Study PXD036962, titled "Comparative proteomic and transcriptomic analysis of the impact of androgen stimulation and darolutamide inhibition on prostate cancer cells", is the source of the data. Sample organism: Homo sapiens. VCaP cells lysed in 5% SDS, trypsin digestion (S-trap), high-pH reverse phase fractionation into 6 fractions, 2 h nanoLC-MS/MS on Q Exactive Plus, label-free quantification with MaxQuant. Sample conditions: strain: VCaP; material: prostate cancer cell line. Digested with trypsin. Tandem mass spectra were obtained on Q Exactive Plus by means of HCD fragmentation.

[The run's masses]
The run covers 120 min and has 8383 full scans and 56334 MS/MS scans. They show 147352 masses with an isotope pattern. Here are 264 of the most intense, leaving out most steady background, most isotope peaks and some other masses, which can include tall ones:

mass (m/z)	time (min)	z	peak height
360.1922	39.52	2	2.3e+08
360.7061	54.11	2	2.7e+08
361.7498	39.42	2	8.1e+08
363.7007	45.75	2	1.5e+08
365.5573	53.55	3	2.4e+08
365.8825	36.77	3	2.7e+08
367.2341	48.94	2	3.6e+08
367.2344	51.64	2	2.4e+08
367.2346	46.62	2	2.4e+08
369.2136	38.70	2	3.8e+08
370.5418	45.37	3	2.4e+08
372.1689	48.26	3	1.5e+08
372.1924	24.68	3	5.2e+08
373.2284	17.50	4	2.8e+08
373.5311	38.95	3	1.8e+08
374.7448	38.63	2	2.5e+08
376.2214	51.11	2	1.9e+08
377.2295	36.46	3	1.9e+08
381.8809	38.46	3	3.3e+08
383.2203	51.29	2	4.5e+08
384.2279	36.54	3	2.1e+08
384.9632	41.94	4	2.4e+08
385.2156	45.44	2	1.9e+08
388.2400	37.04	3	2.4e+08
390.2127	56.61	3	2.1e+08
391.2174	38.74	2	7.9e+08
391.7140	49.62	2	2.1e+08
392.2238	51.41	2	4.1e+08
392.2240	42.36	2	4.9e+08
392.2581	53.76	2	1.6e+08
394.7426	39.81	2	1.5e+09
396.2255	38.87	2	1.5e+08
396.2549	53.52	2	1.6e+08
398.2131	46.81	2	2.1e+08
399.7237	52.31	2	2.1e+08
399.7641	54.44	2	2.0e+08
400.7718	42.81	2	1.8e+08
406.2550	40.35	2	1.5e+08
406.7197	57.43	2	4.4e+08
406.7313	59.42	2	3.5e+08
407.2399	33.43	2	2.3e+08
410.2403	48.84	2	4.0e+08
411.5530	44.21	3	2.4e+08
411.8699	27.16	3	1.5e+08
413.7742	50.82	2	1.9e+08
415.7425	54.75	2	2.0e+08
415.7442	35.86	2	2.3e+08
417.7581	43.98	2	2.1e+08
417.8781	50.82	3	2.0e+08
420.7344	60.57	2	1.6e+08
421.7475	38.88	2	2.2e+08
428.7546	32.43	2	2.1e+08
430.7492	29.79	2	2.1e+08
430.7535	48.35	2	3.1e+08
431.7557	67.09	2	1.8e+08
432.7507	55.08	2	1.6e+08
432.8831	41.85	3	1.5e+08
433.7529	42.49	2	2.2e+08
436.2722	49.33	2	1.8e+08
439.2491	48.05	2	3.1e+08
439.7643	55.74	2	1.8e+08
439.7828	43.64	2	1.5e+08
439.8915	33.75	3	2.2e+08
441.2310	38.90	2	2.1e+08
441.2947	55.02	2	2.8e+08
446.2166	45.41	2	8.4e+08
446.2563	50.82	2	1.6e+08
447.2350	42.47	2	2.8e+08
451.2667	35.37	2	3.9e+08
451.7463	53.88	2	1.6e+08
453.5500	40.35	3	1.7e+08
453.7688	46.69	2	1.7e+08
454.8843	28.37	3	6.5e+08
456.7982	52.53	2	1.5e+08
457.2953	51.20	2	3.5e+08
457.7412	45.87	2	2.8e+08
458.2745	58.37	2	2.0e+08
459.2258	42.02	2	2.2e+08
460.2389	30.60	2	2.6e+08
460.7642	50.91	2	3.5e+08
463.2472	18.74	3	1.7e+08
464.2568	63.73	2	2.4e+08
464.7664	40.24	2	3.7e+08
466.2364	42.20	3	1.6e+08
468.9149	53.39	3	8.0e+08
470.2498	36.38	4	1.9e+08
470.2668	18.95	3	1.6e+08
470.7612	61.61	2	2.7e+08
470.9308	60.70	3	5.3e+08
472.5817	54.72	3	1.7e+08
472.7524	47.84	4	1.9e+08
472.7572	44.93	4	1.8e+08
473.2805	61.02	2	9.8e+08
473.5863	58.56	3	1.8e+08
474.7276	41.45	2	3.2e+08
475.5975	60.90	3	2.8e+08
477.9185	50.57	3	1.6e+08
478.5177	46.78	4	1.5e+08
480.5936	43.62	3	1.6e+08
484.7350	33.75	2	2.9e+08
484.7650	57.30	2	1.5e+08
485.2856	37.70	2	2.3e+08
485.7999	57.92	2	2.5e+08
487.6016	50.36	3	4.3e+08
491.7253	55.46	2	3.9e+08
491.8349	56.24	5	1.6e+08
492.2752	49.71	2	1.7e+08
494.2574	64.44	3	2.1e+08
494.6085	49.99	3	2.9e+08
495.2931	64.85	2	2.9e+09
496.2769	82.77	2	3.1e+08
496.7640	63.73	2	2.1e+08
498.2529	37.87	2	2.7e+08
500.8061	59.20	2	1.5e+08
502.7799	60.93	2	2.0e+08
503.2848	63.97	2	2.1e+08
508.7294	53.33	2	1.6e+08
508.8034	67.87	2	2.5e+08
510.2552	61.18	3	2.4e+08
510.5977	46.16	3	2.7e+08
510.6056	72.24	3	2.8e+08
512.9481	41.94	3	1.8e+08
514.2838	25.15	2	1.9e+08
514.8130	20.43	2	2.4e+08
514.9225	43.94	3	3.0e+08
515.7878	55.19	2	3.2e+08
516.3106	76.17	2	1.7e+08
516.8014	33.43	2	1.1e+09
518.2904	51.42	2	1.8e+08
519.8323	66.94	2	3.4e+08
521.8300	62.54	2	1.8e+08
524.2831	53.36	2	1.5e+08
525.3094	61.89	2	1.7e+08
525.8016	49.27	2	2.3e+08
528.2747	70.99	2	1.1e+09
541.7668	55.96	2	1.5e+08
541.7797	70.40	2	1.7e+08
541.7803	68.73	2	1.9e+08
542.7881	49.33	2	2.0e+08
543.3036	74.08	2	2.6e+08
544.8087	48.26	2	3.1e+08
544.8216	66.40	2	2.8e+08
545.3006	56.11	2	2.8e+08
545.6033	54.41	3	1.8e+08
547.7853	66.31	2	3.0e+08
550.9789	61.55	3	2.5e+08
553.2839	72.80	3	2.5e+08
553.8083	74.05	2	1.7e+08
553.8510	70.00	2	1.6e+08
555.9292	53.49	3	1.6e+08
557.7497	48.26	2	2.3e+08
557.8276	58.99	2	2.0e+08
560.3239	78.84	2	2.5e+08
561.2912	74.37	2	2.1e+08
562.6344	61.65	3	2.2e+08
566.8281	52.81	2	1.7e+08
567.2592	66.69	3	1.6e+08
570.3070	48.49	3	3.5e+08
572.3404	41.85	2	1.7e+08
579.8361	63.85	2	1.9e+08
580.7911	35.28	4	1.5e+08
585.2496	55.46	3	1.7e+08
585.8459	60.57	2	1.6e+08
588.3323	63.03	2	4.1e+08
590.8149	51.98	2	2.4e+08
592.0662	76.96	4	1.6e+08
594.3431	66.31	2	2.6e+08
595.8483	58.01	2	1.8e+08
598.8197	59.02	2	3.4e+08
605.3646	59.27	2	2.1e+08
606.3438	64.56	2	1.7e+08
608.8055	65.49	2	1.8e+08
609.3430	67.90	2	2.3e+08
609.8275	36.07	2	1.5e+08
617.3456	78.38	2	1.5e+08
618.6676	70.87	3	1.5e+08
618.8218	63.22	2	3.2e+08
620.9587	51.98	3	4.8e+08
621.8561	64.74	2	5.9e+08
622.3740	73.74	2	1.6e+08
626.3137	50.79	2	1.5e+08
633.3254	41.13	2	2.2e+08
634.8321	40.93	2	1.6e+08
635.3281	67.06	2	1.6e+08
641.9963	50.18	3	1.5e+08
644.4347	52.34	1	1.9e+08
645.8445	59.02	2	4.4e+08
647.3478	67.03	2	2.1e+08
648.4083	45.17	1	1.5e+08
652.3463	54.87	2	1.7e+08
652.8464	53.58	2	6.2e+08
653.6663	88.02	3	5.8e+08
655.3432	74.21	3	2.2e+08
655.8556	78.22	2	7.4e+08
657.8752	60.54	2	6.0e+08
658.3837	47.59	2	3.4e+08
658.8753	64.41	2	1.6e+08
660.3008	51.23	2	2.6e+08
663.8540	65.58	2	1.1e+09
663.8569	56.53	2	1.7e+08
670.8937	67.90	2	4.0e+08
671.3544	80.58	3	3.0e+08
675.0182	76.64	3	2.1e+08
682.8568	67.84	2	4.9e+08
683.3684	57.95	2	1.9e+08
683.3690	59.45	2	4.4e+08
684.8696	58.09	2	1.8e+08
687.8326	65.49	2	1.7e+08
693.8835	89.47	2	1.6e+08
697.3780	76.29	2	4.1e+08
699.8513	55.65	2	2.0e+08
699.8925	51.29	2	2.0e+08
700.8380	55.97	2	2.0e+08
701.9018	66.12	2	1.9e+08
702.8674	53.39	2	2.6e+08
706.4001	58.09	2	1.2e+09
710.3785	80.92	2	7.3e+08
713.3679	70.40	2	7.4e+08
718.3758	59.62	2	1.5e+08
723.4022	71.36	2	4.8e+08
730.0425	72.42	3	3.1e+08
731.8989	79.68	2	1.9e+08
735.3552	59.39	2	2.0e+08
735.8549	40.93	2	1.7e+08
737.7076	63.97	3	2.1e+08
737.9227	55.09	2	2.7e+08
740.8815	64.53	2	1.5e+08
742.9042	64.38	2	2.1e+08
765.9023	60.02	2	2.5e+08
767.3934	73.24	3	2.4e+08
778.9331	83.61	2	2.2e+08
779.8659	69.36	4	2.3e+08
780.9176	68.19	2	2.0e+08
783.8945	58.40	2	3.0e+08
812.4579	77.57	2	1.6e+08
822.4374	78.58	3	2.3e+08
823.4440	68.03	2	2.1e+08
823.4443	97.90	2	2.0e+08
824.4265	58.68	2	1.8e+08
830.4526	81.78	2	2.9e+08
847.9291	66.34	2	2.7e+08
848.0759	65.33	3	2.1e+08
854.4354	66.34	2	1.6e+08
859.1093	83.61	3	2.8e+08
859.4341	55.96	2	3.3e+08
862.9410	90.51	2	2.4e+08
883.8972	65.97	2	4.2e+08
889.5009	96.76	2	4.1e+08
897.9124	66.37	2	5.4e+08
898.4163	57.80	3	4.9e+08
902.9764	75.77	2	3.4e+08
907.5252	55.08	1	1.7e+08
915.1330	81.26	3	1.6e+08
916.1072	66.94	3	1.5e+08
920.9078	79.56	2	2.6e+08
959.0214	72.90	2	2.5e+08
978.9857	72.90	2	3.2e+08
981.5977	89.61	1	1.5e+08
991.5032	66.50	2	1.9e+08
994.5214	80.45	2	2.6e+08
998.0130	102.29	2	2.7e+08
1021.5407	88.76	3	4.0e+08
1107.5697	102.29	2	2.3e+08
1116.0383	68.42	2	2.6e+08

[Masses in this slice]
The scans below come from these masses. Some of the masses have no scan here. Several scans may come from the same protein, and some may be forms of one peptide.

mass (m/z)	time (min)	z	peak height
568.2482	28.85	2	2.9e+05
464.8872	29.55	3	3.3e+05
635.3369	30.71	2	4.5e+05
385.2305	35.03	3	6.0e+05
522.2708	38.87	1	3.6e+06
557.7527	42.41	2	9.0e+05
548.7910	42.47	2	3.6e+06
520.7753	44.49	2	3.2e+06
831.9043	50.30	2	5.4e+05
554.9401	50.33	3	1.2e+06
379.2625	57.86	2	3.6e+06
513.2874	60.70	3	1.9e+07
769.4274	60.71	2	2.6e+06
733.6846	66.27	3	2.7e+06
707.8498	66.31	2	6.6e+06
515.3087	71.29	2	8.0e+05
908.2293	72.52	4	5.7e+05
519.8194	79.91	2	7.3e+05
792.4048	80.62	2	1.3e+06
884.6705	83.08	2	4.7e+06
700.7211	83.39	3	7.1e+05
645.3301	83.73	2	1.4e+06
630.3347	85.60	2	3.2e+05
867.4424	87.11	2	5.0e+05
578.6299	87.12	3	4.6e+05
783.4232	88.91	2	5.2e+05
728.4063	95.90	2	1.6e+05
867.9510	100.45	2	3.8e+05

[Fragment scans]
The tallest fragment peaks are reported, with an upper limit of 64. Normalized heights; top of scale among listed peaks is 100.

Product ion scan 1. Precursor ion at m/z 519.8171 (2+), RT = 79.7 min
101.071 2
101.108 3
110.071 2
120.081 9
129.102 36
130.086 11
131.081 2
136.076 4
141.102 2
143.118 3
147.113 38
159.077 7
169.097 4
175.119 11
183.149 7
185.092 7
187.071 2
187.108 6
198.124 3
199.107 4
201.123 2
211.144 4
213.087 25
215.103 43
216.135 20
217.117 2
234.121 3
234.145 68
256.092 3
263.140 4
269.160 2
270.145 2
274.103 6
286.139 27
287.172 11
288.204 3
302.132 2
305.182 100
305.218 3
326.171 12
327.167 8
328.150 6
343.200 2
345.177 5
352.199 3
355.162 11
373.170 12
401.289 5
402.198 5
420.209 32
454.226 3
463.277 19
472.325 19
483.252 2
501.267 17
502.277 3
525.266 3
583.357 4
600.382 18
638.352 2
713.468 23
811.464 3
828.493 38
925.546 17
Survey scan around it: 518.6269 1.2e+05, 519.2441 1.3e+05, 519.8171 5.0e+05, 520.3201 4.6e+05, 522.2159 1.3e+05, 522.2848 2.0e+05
Fragment ions: 175.119 y1, 288.204 y2, 401.289 y3, 472.325 y4, 600.382 y5, 713.468 y6, 828.493 y7, 925.546 y8, 463.277 y8++, 211.144 b2, 326.171 b3, 638.352 b6, 583.357 y5-NH3, 811.464 y7-NH3, 183.149 a2, 525.266 PDLQA internal, 101.071 imm(Q)
Sequences that fit:
- LPDLQAILR (0.99)

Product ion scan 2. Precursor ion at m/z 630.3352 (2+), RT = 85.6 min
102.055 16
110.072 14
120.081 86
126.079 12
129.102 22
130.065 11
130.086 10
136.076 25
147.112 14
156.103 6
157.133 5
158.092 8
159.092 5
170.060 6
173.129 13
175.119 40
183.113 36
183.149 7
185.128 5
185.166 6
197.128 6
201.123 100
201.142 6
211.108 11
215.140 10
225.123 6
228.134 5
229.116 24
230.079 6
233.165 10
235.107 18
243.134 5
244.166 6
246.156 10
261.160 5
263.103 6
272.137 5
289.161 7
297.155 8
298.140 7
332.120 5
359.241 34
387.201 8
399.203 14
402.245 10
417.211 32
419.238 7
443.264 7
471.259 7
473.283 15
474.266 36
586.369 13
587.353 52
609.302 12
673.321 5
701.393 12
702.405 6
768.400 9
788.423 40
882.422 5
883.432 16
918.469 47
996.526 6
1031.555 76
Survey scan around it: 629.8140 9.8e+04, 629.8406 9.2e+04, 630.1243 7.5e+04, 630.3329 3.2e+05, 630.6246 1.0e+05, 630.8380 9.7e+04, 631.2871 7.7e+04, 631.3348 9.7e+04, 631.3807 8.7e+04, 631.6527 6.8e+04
Fragment ions: 175.119 y1, 246.156 y2, 359.241 y3, 474.266 y4, 587.353 y5, 918.469 y8, 1031.555 y9, 229.116 b2, 673.321 b6, 158.092 y1-NH3, 211.108 b2-H2O, 768.400 b7-H2O, 102.055 a1, 201.123 a2, 157.133 LA-CO internal, 185.128 LA internal, 233.165 FL-CO internal, 235.107 SF internal, 261.160 FL internal, 298.140 LD[Dehydrated]S internal, 120.081 imm(F)
Sequences that fit:
- EVLD[Dehydrated]SFLDLAR (0.75)
- EVLDS[Dehydrated]FLDLAR (0.15)

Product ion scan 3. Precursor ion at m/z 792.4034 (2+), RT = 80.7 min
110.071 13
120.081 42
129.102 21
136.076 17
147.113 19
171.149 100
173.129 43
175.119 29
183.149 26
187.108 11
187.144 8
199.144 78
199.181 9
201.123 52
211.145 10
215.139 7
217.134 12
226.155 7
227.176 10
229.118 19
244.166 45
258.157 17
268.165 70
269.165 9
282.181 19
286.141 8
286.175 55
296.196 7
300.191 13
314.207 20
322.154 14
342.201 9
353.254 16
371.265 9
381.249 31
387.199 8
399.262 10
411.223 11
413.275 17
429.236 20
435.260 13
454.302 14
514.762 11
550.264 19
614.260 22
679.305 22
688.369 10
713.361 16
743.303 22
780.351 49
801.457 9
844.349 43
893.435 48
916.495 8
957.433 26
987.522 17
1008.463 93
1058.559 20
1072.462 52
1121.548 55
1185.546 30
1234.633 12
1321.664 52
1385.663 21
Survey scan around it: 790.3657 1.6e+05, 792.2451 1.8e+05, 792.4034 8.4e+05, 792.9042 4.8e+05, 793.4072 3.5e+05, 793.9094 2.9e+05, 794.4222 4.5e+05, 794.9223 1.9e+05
Fragment ions: 175.119 y1, 322.154 y2, 614.260 y4, 743.303 y5, 844.349 y6, 957.433 y7, 1072.462 y8, 1185.546 y9, 1385.663 y11, 199.144 b2, 286.175 b3, 399.262 b4, 258.157 y2-CH4SO, 387.199 y3-CH4SO, 550.264 y4-CH4SO, 679.305 y5-CH4SO, 780.351 y6-CH4SO, 893.435 y7-CH4SO, 1008.463 y8-CH4SO, 1121.548 y9-CH4SO, 1234.633 y10-CH4SO, 1321.664 y11-CH4SO, 268.165 b3-H2O, 381.249 b4-H2O, 171.149 a2, 371.265 a4, 282.181 VSL-H2O internal, 296.196 SLL-H2O internal, 300.191 VSL internal, 314.207 SLL internal, 342.201 LLD internal, 413.275 VSLL internal, 429.236 SLLD internal, 136.076 imm(Y)
Sequences that fit:
- VVSLLDLTEYEM[Oxidation]R (0.99)

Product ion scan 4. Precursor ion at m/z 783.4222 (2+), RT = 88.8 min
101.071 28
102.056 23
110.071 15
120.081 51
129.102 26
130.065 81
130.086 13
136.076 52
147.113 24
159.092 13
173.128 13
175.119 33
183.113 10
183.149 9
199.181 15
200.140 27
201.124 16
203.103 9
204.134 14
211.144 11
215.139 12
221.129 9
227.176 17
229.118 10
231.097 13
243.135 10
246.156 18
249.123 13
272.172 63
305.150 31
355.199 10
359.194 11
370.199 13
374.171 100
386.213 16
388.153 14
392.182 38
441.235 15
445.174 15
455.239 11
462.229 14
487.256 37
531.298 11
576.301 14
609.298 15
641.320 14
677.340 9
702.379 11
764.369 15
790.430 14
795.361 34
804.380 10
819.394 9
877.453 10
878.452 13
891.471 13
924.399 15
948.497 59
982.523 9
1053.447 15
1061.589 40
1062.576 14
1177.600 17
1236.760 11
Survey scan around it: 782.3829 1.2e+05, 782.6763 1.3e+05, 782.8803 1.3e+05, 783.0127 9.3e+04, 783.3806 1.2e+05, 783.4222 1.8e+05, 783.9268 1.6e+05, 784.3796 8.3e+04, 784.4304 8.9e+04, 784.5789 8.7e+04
Fragment ions: 147.113 y1, 204.134 y2, 576.301 y5, 790.430 y7, 891.471 y8, 948.497 y9, 1061.589 y10, 531.298 y10++, 305.150 b2, 392.182 b3, 877.453 b8, 129.102 y1-H2O, 130.086 y1-NH3, 374.171 b3-H2O, 487.256 b4-H2O, 102.056 imm(E), 136.076 imm(Y)
Sequences that fit:
- [Formyl]-LYSILGTTLKDEGK (0.90)

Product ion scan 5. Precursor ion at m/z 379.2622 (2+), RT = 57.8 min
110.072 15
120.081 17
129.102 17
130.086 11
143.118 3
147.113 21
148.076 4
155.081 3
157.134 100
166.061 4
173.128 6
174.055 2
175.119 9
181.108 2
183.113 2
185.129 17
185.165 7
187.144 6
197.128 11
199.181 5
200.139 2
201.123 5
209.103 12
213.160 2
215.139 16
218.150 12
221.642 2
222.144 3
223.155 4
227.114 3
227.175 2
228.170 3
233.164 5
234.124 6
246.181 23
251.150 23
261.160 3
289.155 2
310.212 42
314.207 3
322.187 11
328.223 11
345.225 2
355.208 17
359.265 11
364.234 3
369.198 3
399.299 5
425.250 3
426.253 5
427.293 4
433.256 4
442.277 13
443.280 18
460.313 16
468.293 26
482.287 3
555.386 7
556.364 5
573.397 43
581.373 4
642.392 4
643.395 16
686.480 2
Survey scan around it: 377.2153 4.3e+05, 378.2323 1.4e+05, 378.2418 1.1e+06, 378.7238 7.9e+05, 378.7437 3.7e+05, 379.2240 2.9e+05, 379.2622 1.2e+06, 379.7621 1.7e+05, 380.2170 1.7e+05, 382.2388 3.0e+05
Fragment ions: 147.113 y1, 246.181 y2, 359.265 y3, 460.313 y4, 573.397 y5, 686.480 y6, 185.129 b2, 129.102 y1-H2O, 130.086 y1-NH3, 228.170 y2-H2O, 222.144 y4-NH3++, 555.386 y5-H2O, 157.134 a2, 185.165 LV-CO internal, 187.144 LT-CO internal, 197.128 LT-H2O internal, 199.181 IL-CO internal, 213.160 LV internal, 215.139 LT internal, 227.175 IL internal, 310.212 ILT-H2O internal, 328.223 ILT internal, 427.293 LTLV internal
Sequences that fit:
- AILTLVK (0.99)
Probably mixed in: ISLPGIR [z=2] - 175.119 y1, 201.123 b2, 314.207 b3, 345.225 y3, 442.277 y4, 642.392 y6

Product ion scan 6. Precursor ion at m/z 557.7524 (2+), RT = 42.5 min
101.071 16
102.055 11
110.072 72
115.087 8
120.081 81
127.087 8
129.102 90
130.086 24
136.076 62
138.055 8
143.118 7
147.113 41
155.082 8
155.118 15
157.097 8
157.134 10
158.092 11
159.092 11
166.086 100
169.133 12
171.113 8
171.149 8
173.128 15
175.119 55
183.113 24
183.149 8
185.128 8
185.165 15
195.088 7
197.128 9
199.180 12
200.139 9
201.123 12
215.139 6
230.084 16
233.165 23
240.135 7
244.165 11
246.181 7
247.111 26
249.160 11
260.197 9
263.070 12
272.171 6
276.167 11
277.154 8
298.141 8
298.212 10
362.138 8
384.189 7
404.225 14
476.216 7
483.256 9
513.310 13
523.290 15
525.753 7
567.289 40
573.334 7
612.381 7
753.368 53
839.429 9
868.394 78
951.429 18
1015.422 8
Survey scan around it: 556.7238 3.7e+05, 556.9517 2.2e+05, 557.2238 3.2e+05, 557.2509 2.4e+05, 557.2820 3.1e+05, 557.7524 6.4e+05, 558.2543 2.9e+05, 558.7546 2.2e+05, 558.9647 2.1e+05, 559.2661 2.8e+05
Fragment ions: 175.119 y1, 276.167 y2, 404.225 y3, 567.289 y4, 753.368 y5, 868.394 y6, 1015.422 y7, 247.111 b2, 362.138 b3, 158.092 y1-NH3, 951.429 y7-CH4SO, 183.113 b2-CH4SO, 298.141 b3-CH4SO, 525.753 p-CH4SO++, 101.071 imm(Q), 136.076 imm(Y), 159.092 imm(W)
Sequences that fit:
- VM[Oxidation]DWYQTR (0.99)

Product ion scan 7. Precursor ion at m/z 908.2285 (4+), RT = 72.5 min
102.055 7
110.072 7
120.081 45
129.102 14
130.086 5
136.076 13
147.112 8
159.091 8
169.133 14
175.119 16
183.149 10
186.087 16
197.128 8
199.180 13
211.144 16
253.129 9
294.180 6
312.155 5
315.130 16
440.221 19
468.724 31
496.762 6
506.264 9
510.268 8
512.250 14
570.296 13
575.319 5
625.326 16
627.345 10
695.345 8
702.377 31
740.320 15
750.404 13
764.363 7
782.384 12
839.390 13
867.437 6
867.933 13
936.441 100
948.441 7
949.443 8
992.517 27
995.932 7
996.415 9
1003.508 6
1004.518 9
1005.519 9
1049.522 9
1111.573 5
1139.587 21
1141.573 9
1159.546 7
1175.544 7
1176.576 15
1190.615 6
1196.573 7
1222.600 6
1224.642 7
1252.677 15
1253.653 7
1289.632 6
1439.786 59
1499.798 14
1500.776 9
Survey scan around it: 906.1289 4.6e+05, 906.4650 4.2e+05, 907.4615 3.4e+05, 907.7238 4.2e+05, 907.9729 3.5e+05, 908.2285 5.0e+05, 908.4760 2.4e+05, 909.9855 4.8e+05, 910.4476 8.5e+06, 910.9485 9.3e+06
Fragment ions: no ion series assigned
Sequences that fit: none found

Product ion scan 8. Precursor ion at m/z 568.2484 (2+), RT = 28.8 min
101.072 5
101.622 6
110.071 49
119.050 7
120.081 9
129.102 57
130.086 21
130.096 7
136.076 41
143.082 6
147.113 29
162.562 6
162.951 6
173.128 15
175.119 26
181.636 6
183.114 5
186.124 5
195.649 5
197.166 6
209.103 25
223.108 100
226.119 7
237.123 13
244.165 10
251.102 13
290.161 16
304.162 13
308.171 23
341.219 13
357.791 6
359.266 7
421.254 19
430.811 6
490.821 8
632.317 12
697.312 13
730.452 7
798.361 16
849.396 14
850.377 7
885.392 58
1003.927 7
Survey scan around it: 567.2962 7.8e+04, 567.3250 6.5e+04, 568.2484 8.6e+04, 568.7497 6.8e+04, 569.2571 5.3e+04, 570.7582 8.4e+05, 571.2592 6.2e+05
Fragment ions: 175.119 y1, 304.162 y2, 697.312 y5, 798.361 y6, 885.392 y7, 251.102 b2, 223.108 a2, 136.076 imm(Y)
Sequences that fit:
- SYSTTYEER (0.99)

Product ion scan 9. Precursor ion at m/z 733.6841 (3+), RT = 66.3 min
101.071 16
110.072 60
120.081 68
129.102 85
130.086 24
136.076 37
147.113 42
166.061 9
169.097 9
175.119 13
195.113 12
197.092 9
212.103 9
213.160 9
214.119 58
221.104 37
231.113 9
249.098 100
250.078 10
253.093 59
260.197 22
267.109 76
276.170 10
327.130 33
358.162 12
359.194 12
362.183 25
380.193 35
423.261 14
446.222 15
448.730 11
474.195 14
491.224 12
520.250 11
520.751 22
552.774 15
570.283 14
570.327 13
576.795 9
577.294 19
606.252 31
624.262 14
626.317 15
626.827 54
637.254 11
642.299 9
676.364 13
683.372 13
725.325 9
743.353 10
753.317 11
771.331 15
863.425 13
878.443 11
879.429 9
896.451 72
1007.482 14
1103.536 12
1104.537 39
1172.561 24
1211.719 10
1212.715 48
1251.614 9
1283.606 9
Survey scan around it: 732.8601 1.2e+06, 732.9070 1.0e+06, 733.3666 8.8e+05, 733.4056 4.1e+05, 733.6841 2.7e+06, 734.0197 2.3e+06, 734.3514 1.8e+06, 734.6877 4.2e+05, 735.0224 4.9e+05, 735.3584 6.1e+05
Fragment ions: 147.113 y1, 260.197 y2, 423.261 y3, 570.327 y4, 896.451 y7, 448.730 y7++, 1172.561 y9, 267.109 b2, 380.193 b3, 624.262 b5, 771.331 b6, 129.102 y1-H2O, 130.086 y1-NH3, 878.443 y7-H2O, 879.429 y7-NH3, 1007.482 y8-H2O, 642.299 y10-NH3++, 249.098 b2-H2O, 362.183 b3-H2O, 491.224 b4-H2O, 606.252 b5-H2O, 753.317 b6-H2O, 212.103 PN internal, 276.170 FK internal, 327.130 PND internal, 358.162 IED internal, 474.195 PNDF internal, 101.071 imm(Q), 110.072 imm(H), 120.081 imm(F), 136.076 imm(Y)
Sequences that fit:
- EHIEDFKQFEPNDFYLK (0.99)

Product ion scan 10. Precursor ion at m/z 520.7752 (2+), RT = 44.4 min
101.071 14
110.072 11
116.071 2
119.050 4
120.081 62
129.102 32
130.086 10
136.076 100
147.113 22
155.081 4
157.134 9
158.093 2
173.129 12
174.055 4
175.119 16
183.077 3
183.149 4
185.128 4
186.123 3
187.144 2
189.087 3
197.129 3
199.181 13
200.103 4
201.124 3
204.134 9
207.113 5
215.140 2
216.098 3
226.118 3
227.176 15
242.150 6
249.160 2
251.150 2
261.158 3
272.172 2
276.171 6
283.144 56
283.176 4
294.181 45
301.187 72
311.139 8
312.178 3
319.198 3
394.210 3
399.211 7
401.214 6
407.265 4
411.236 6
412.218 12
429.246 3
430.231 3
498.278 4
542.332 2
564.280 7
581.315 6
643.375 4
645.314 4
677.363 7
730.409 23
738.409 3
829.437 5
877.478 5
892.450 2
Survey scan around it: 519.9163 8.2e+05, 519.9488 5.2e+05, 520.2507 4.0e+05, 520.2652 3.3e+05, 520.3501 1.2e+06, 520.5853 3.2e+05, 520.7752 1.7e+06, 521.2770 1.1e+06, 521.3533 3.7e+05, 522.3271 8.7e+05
Fragment ions: 147.113 y1, 204.134 y2, 301.187 y3, 429.246 y4, 542.332 y5, 643.375 y6, 730.409 y7, 877.478 y8, 311.139 b2, 129.102 y1-H2O, 130.086 y1-NH3, 186.123 y2-H2O, 283.176 y3-H2O, 411.236 y4-H2O, 412.218 y4-NH3, 283.144 a2, 155.081 PG internal, 187.144 TL-CO internal, 189.087 ST internal, 197.129 TL-H2O internal, 215.140 TL internal, 226.118 QP internal, 242.150 LQ internal, 430.231 STLQ internal, 101.071 imm(Q), 120.081 imm(F), 136.076 imm(Y)
Sequences that fit:
- YFSTLQPGK (0.99)

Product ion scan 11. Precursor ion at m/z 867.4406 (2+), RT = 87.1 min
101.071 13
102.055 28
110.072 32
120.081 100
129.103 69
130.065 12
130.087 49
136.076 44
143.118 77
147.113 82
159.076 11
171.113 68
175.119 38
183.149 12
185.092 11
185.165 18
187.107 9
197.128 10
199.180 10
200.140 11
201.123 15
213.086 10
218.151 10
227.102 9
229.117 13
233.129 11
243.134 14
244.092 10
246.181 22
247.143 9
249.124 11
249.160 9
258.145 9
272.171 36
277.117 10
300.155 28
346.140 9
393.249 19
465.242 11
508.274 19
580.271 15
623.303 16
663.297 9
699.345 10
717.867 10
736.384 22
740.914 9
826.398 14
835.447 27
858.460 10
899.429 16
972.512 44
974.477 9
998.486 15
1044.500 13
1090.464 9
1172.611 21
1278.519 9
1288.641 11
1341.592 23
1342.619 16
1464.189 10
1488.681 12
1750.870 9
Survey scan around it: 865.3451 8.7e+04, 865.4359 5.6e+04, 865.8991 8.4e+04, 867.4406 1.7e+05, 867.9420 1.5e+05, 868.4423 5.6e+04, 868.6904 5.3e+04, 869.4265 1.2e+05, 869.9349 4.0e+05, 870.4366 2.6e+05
Fragment ions: 147.113 y1, 246.181 y2, 393.249 y3, 508.274 y4, 623.303 y5, 736.384 y6, 835.447 y7, 972.512 y8, 717.867 y12++, 171.113 b2, 300.155 b3, 663.297 b6, 899.429 b8, 998.486 b9, 1488.681 b13, 129.103 y1-H2O, 130.087 y1-NH3, 143.118 a2, 201.123 TV internal, 229.117 LD internal, 243.134 LE internal, 247.143 FV internal, 249.124 EF-CO internal, 277.117 EF internal, 465.242 HVLD internal, 102.055 imm(E), 110.072 imm(H), 120.081 imm(F)
Sequences that fit:
- GLEFDTVHVLDDFVK (0.99)

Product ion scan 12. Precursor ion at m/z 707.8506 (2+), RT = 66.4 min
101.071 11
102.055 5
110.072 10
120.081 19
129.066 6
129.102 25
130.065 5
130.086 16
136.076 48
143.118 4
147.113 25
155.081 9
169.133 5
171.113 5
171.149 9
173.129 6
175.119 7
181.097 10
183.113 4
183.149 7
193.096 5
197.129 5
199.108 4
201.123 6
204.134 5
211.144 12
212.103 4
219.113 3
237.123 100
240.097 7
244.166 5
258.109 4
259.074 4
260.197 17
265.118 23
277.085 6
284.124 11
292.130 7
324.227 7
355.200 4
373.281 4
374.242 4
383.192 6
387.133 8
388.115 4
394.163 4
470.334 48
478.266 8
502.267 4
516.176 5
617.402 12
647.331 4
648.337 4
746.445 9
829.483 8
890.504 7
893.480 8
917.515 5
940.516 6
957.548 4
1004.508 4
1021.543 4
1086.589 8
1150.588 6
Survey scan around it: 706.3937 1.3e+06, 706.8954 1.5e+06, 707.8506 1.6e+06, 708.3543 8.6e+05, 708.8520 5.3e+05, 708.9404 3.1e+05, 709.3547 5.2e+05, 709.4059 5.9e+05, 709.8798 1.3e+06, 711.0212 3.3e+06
Fragment ions: 147.113 y1, 260.197 y2, 373.281 y3, 470.334 y4, 617.402 y5, 746.445 y6, 893.480 y7, 1021.543 y8, 1150.588 y9, 265.118 b2, 394.163 b3, 129.102 y1-H2O, 130.086 y1-NH3, 829.483 y7-CH4SO, 1004.508 y8-NH3, 502.267 y8-H2O++, 1086.589 y9-CH4SO, 237.123 a2, 183.149 PL-CO internal, 211.144 PL internal, 240.097 EQ-H2O internal, 258.109 EQ internal, 259.074 M[Oxidation]E-H2O internal, 277.085 M[Oxidation]E internal, 324.227 PLL internal, 101.071 imm(Q), 102.055 imm(E), 120.081 imm(F), 136.076 imm(Y)
Sequences that fit:
- TYEQM[Oxidation]EFPLLK (0.99)

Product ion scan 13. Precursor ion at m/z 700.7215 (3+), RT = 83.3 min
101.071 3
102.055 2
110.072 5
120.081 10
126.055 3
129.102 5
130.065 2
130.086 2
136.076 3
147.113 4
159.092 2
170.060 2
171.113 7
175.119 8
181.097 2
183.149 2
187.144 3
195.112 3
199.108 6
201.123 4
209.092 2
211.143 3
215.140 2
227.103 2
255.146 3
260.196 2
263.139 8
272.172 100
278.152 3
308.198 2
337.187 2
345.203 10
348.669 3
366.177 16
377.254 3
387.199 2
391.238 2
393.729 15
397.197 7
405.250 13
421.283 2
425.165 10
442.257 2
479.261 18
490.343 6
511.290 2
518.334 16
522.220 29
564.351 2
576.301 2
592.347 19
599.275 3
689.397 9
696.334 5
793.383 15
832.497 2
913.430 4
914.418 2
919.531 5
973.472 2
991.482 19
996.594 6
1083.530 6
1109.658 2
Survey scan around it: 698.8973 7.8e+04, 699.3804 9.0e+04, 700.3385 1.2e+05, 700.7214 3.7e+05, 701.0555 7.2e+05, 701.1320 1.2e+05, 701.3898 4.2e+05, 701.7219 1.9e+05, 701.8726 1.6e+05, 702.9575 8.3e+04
Fragment ions: 175.119 y1, 272.172 y2, 387.199 y3, 599.275 y5, 696.334 y6, 348.669 y6++, 793.383 y7, 397.197 y7++, 991.482 y9, 366.177 b3, 479.261 b4, 592.347 b5, 689.397 b6, 345.203 b6++, 393.729 b7++, 442.257 b8++, 996.594 b9, 255.146 y2-NH3, 973.472 y9-H2O, 201.123 a2, 564.351 a5, 171.113 PT-CO internal, 181.097 PT-H2O internal, 183.149 LP-CO internal, 195.112 PP internal, 199.108 PT internal, 211.143 LP internal, 308.198 LPP internal, 405.250 LPPP internal, 421.283 ILPP internal, 425.165 PPDD internal, 518.334 PPPLI internal, 522.220 PPPDD internal, 110.072 imm(H)
Sequences that fit:
- DLHILPPPLIPTPPPDDPR (0.99)

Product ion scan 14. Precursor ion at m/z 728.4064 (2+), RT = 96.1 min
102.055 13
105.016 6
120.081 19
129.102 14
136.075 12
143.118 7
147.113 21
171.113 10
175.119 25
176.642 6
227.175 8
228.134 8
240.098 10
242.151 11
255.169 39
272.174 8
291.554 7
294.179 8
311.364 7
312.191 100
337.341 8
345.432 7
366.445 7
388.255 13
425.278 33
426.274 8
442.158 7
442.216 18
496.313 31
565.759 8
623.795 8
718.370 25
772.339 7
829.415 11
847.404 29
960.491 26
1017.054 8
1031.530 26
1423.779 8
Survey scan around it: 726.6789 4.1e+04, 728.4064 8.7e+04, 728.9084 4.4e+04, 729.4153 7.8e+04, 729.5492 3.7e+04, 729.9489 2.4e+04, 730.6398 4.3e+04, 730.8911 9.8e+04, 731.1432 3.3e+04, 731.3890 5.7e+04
Fragment ions: 147.113 y1, 388.255 y4, 718.370 y7, 847.404 y8, 960.491 y9, 1031.530 y10, 255.169 b2, 312.191 b3, 425.278 b4, 496.313 b5, 129.102 y1-H2O, 829.415 y8-H2O, 294.179 b3-H2O, 227.175 a2, 143.118 LG-CO internal, 171.113 LG internal, 242.151 GLA internal, 102.055 imm(E)
Sequences that fit:
- [Formyl]-ILGLAIESQDAGIK (0.90)

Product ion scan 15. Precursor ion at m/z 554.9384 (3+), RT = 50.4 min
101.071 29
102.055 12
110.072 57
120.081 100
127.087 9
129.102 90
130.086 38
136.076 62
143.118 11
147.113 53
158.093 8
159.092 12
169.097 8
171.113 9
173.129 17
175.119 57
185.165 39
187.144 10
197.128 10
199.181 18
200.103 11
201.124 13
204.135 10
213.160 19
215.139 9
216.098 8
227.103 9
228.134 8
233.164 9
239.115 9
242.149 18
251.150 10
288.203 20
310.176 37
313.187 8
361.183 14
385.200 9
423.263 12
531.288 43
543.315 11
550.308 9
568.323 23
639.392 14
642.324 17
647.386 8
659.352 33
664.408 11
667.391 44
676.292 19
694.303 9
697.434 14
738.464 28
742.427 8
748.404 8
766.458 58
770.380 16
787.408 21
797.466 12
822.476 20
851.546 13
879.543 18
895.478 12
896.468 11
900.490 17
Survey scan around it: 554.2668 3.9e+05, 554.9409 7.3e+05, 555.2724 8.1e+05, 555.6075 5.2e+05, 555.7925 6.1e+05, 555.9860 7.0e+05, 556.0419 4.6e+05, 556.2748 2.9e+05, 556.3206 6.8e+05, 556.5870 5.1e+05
Fragment ions: 147.113 y1, 310.176 y2, 423.263 y3, 664.408 y5, 822.476 y7, 694.303 b6, 129.102 y1-H2O, 130.086 y1-NH3, 647.386 y5-NH3, 676.292 b6-H2O, 313.187 AQL internal, 101.071 imm(Q), 102.055 imm(E), 120.081 imm(F), 136.076 imm(Y)
Sequences that fit:
- KEDFSSM[Oxidation]SAQLLYK (0.90)

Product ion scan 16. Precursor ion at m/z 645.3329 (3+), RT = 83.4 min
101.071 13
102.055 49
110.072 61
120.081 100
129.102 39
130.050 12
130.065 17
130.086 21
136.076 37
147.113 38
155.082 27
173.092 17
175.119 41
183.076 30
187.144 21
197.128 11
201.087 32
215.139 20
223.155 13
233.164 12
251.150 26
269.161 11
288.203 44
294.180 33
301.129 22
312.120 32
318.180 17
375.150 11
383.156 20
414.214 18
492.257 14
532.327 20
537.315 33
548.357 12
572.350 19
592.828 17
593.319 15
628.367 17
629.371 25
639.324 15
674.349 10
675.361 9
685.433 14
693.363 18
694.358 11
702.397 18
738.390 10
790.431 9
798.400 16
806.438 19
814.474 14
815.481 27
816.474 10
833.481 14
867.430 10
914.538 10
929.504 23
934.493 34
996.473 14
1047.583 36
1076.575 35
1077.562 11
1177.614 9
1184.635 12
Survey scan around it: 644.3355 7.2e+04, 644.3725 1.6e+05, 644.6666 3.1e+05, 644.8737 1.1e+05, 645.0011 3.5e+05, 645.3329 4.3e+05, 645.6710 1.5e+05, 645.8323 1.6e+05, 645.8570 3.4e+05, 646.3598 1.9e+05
Fragment ions: no ion series assigned
Sequences that fit: no peptide assigned

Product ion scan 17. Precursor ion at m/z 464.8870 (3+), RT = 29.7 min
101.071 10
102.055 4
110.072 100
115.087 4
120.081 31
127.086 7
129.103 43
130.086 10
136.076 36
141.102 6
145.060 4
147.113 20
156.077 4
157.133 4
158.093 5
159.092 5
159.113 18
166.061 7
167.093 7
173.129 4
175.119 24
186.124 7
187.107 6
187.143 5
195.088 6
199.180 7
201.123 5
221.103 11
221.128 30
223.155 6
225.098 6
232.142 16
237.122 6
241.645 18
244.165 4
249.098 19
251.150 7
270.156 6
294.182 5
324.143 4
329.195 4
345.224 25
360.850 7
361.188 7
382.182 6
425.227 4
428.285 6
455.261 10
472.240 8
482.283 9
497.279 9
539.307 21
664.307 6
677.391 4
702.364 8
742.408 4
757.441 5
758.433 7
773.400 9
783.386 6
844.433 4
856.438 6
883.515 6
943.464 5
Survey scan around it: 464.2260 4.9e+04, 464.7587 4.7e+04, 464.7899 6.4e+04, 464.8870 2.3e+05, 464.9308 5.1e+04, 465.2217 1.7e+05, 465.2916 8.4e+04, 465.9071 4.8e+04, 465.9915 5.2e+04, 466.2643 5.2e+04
Fragment ions: 175.119 y1, 232.142 y2, 345.224 y3, 482.283 y4, 241.645 y4++, 539.307 y5, 270.156 y5++, 702.364 y6, 773.400 y7, 382.182 y10+++, 158.093 y1-NH3, 856.438 y8-CH4SO, 221.128 a2, 167.093 GH-CO internal, 195.088 GH internal, 223.155 HI-CO internal, 225.098 HS internal, 251.150 HI internal, 110.072 imm(H), 120.081 imm(F), 136.076 imm(Y)
Sequences that fit:
- TFHSM[Oxidation]AYGHIGR (0.99)

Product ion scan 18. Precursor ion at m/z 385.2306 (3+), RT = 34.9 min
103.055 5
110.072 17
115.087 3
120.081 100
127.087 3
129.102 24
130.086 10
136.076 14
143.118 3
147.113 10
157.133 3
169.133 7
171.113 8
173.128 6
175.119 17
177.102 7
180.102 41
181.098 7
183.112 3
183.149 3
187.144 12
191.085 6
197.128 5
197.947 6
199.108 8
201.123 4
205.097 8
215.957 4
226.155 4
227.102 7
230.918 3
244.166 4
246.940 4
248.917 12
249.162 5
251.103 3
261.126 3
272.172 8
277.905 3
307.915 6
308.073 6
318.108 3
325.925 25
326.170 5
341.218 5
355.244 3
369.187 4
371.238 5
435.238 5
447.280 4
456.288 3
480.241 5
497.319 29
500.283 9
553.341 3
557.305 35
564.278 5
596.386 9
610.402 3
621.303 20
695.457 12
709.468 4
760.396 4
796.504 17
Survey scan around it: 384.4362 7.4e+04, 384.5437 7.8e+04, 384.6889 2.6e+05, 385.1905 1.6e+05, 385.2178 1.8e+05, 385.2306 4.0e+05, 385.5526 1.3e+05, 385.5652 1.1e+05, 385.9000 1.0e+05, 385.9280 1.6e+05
Fragment ions: 147.113 y1, 244.166 y2, 341.218 y3, 171.113 y3++, 497.319 y4, 249.162 y4++, 596.386 y5, 695.457 y6, 796.504 y7, 447.280 y8++, 261.126 b2, 129.102 y1-H2O, 130.086 y1-NH3, 226.155 y2-H2O, 197.128 b2-CH4SO
Sequences that fit:
- IM[Oxidation]PTVVRPPK (0.99)

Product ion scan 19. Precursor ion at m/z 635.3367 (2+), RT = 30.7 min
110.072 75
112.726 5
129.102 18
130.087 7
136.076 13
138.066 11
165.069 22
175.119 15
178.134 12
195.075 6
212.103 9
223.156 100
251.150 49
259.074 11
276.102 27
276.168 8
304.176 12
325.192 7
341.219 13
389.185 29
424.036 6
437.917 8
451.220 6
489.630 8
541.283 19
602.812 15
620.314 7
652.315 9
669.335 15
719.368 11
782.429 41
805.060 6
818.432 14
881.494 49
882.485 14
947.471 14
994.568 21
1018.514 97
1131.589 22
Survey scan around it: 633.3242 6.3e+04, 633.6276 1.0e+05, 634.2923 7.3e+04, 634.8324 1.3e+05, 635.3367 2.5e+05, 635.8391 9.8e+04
Fragment ions: 175.119 y1, 276.168 y2, 541.283 y5, 669.335 y6, 782.429 y7, 881.494 y8, 994.568 y9, 276.102 b2, 389.185 b3, 652.315 y6-NH3, 212.103 b2-CH4SO, 259.074 b2-NH3, 341.219 QIV internal, 110.072 imm(H)
Sequences that fit:
- M[Oxidation]QIVLQGHATR (0.90)

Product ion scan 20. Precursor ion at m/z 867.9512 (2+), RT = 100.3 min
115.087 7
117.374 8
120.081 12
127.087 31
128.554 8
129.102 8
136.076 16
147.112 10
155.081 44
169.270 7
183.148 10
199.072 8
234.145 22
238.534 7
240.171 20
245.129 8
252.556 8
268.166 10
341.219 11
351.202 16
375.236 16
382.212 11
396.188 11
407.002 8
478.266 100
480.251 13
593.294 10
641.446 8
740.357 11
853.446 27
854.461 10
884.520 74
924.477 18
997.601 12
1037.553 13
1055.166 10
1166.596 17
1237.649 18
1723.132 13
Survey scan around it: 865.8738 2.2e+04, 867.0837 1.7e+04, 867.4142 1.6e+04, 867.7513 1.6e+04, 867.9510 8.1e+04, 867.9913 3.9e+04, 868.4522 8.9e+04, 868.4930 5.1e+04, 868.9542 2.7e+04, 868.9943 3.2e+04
Fragment ions: 147.112 y1, 234.145 y2, 478.266 y4, 593.294 y5, 740.357 y6, 853.446 y7, 924.477 y8, 1037.553 y9, 1166.596 y10, 1237.649 y11, 155.081 b2, 268.166 b3, 129.102 y1-H2O, 351.202 b4-H2O, 480.251 b5-H2O, 127.087 a2, 240.171 a3, 245.129 PF internal, 120.081 imm(F)
Sequences that fit:
- GPLTEAELALFDPFSK (0.99)

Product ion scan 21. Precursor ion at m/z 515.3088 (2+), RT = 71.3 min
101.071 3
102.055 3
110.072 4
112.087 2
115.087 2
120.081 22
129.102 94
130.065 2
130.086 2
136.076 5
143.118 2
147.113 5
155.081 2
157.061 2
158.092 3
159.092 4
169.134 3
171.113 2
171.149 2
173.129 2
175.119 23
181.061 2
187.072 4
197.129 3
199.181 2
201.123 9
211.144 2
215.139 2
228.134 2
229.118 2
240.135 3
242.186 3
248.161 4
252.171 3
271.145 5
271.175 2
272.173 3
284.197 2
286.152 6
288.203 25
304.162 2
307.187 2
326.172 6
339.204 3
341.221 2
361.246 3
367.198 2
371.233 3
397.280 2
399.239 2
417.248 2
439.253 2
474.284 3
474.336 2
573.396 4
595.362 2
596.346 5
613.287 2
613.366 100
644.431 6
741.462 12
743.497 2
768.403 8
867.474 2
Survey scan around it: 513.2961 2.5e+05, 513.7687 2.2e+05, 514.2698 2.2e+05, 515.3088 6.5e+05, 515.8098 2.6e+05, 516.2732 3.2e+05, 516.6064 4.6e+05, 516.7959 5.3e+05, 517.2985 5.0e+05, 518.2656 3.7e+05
Fragment ions: 175.119 y1, 288.203 y2, 741.462 y6, 371.233 y6++, 417.248 b3, 613.366 b5, 307.187 b5++, 158.092 y1-NH3, 271.175 y2-NH3, 271.145 b2-H2O, 399.239 b3-H2O, 595.362 b5-H2O, 596.346 b5-NH3, 169.134 PV-CO internal, 197.129 PV internal, 201.123 VE-CO internal, 229.118 VE internal, 242.186 LK internal, 326.172 PVE internal, 439.253 PVEL internal, 102.055 imm(E), 112.087 imm(R-NH3), 120.081 imm(F)
Sequences that fit:
- [Formyl]-FLKPVELR (0.90)

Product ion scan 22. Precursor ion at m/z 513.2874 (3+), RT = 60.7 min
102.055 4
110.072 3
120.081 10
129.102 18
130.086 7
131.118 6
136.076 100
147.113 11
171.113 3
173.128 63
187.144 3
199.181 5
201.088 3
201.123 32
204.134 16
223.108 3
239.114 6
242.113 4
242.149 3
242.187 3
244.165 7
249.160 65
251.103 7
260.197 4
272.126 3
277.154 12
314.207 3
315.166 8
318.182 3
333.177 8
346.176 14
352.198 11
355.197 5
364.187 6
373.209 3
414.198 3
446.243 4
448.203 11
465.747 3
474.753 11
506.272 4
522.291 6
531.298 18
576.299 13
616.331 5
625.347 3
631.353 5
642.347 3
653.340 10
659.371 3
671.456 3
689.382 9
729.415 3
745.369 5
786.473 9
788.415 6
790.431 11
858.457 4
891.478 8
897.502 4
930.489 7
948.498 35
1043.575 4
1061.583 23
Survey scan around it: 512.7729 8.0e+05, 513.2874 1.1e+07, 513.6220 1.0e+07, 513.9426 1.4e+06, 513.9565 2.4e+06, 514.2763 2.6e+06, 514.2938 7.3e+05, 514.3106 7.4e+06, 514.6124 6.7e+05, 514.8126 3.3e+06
Compared with scan 4, the neutral mass is about 27.99 Da lighter. The peaks in common include scan 4's y1, y2, y5, y7, y8, y9, y10 and y10++. Moved by the same mass: that scan's b2 to 277.154, b3 to 364.187.
Fragment ions: 147.113 y1, 204.134 y2, 333.177 y3, 448.203 y4, 576.299 y5, 689.382 y6, 790.431 y7, 891.478 y8, 446.243 y8++, 948.498 y9, 474.753 y9++, 1061.583 y10, 531.298 y10++, 631.353 y12++, 277.154 b2, 364.187 b3, 129.102 y1-H2O, 130.086 y1-NH3, 315.166 y3-H2O, 930.489 y9-H2O, 465.747 y9-H2O++, 1043.575 y10-H2O, 522.291 y10-H2O++, 346.176 b3-H2O, 249.160 a2, 171.113 LG internal, 173.128 SI-CO internal, 201.123 SI internal, 223.108 YS-CO internal, 242.187 LK internal, 251.103 YS internal, 314.207 SIL internal, 373.209 LGTT internal, 102.055 imm(E), 136.076 imm(Y)
Sequences that fit:
- LYSILGTTLKDEGK (0.99)

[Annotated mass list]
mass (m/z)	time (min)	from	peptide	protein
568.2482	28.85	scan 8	SYSTTYEER	SLC1A5
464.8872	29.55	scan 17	TFHSM[Oxidation]AYGHIGR	FBH1
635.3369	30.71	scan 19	M[Oxidation]QIVLQGHATR	ZNF143
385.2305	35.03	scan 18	IM[Oxidation]PTVVRPPK	ATP13A3
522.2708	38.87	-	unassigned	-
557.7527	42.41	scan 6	VM[Oxidation]DWYQTR	NBAS
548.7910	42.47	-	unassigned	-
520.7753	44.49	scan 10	YFSTLQPGK	TXNDC16
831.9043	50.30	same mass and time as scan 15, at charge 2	KEDFSSM[Oxidation]SAQLLYK	ANKFY1
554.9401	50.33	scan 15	KEDFSSM[Oxidation]SAQLLYK	ANKFY1
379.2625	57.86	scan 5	AILTLVK	TXNDC16
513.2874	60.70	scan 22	LYSILGTTLKDEGK	WDR1
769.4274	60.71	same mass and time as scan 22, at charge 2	LYSILGTTLKDEGK	WDR1
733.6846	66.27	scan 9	EHIEDFKQFEPNDFYLK	ADNP
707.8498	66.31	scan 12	TYEQM[Oxidation]EFPLLK	ADNP
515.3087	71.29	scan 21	[Formyl]-FLKPVELR	TJP1
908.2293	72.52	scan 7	unassigned	-
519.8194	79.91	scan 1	LPDLQAILR	NCKIPSD
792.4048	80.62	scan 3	VVSLLDLTEYEM[Oxidation]R	MALT1
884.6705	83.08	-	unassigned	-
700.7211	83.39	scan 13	DLHILPPPLIPTPPPDDPR	SNX15
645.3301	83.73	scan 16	unassigned	-
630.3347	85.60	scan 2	EVLD[Dehydrated]SFLDLAR (site uncertain)	SLC1A5
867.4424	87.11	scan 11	GLEFDTVHVLDDFVK	FBH1
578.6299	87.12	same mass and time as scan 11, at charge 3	GLEFDTVHVLDDFVK	FBH1
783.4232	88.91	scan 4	[Formyl]-LYSILGTTLKDEGK	WDR1
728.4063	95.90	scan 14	[Formyl]-ILGLAIESQDAGIK	SNAP23
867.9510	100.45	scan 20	GPLTEAELALFDPFSK	SNX15

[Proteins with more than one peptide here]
- Scans 2 and 8: 2 peptides of Neutral amino acid transporter B(0) (SLC1A5, Q15758). These scans cover residues 179-189 and 203-211 of its 541 residues.
- Scans 5 and 10: 2 peptides of Thioredoxin domain-containing protein 16 (TXNDC16, Q9P2K2). These scans cover residues 36-44 and 648-654 of its 825 residues.
- Scans 9 and 12: 2 peptides of Activity-dependent neuroprotector homeobox protein (ADNP, Q9H2P0). These scans cover residues 33-49 and 718-728 of its 1102 residues.
- Scans 11 and 17: 2 peptides of F-box DNA helicase 1 (FBH1, Q8NFZ0). These scans cover residues 510-521 and 877-891 of its 1043 residues.
- Scans 13 and 20: 2 peptides of Sorting nexin-15 (SNX15, Q9NRS6). These scans cover residues 137-155 and 205-220 of its 342 residues.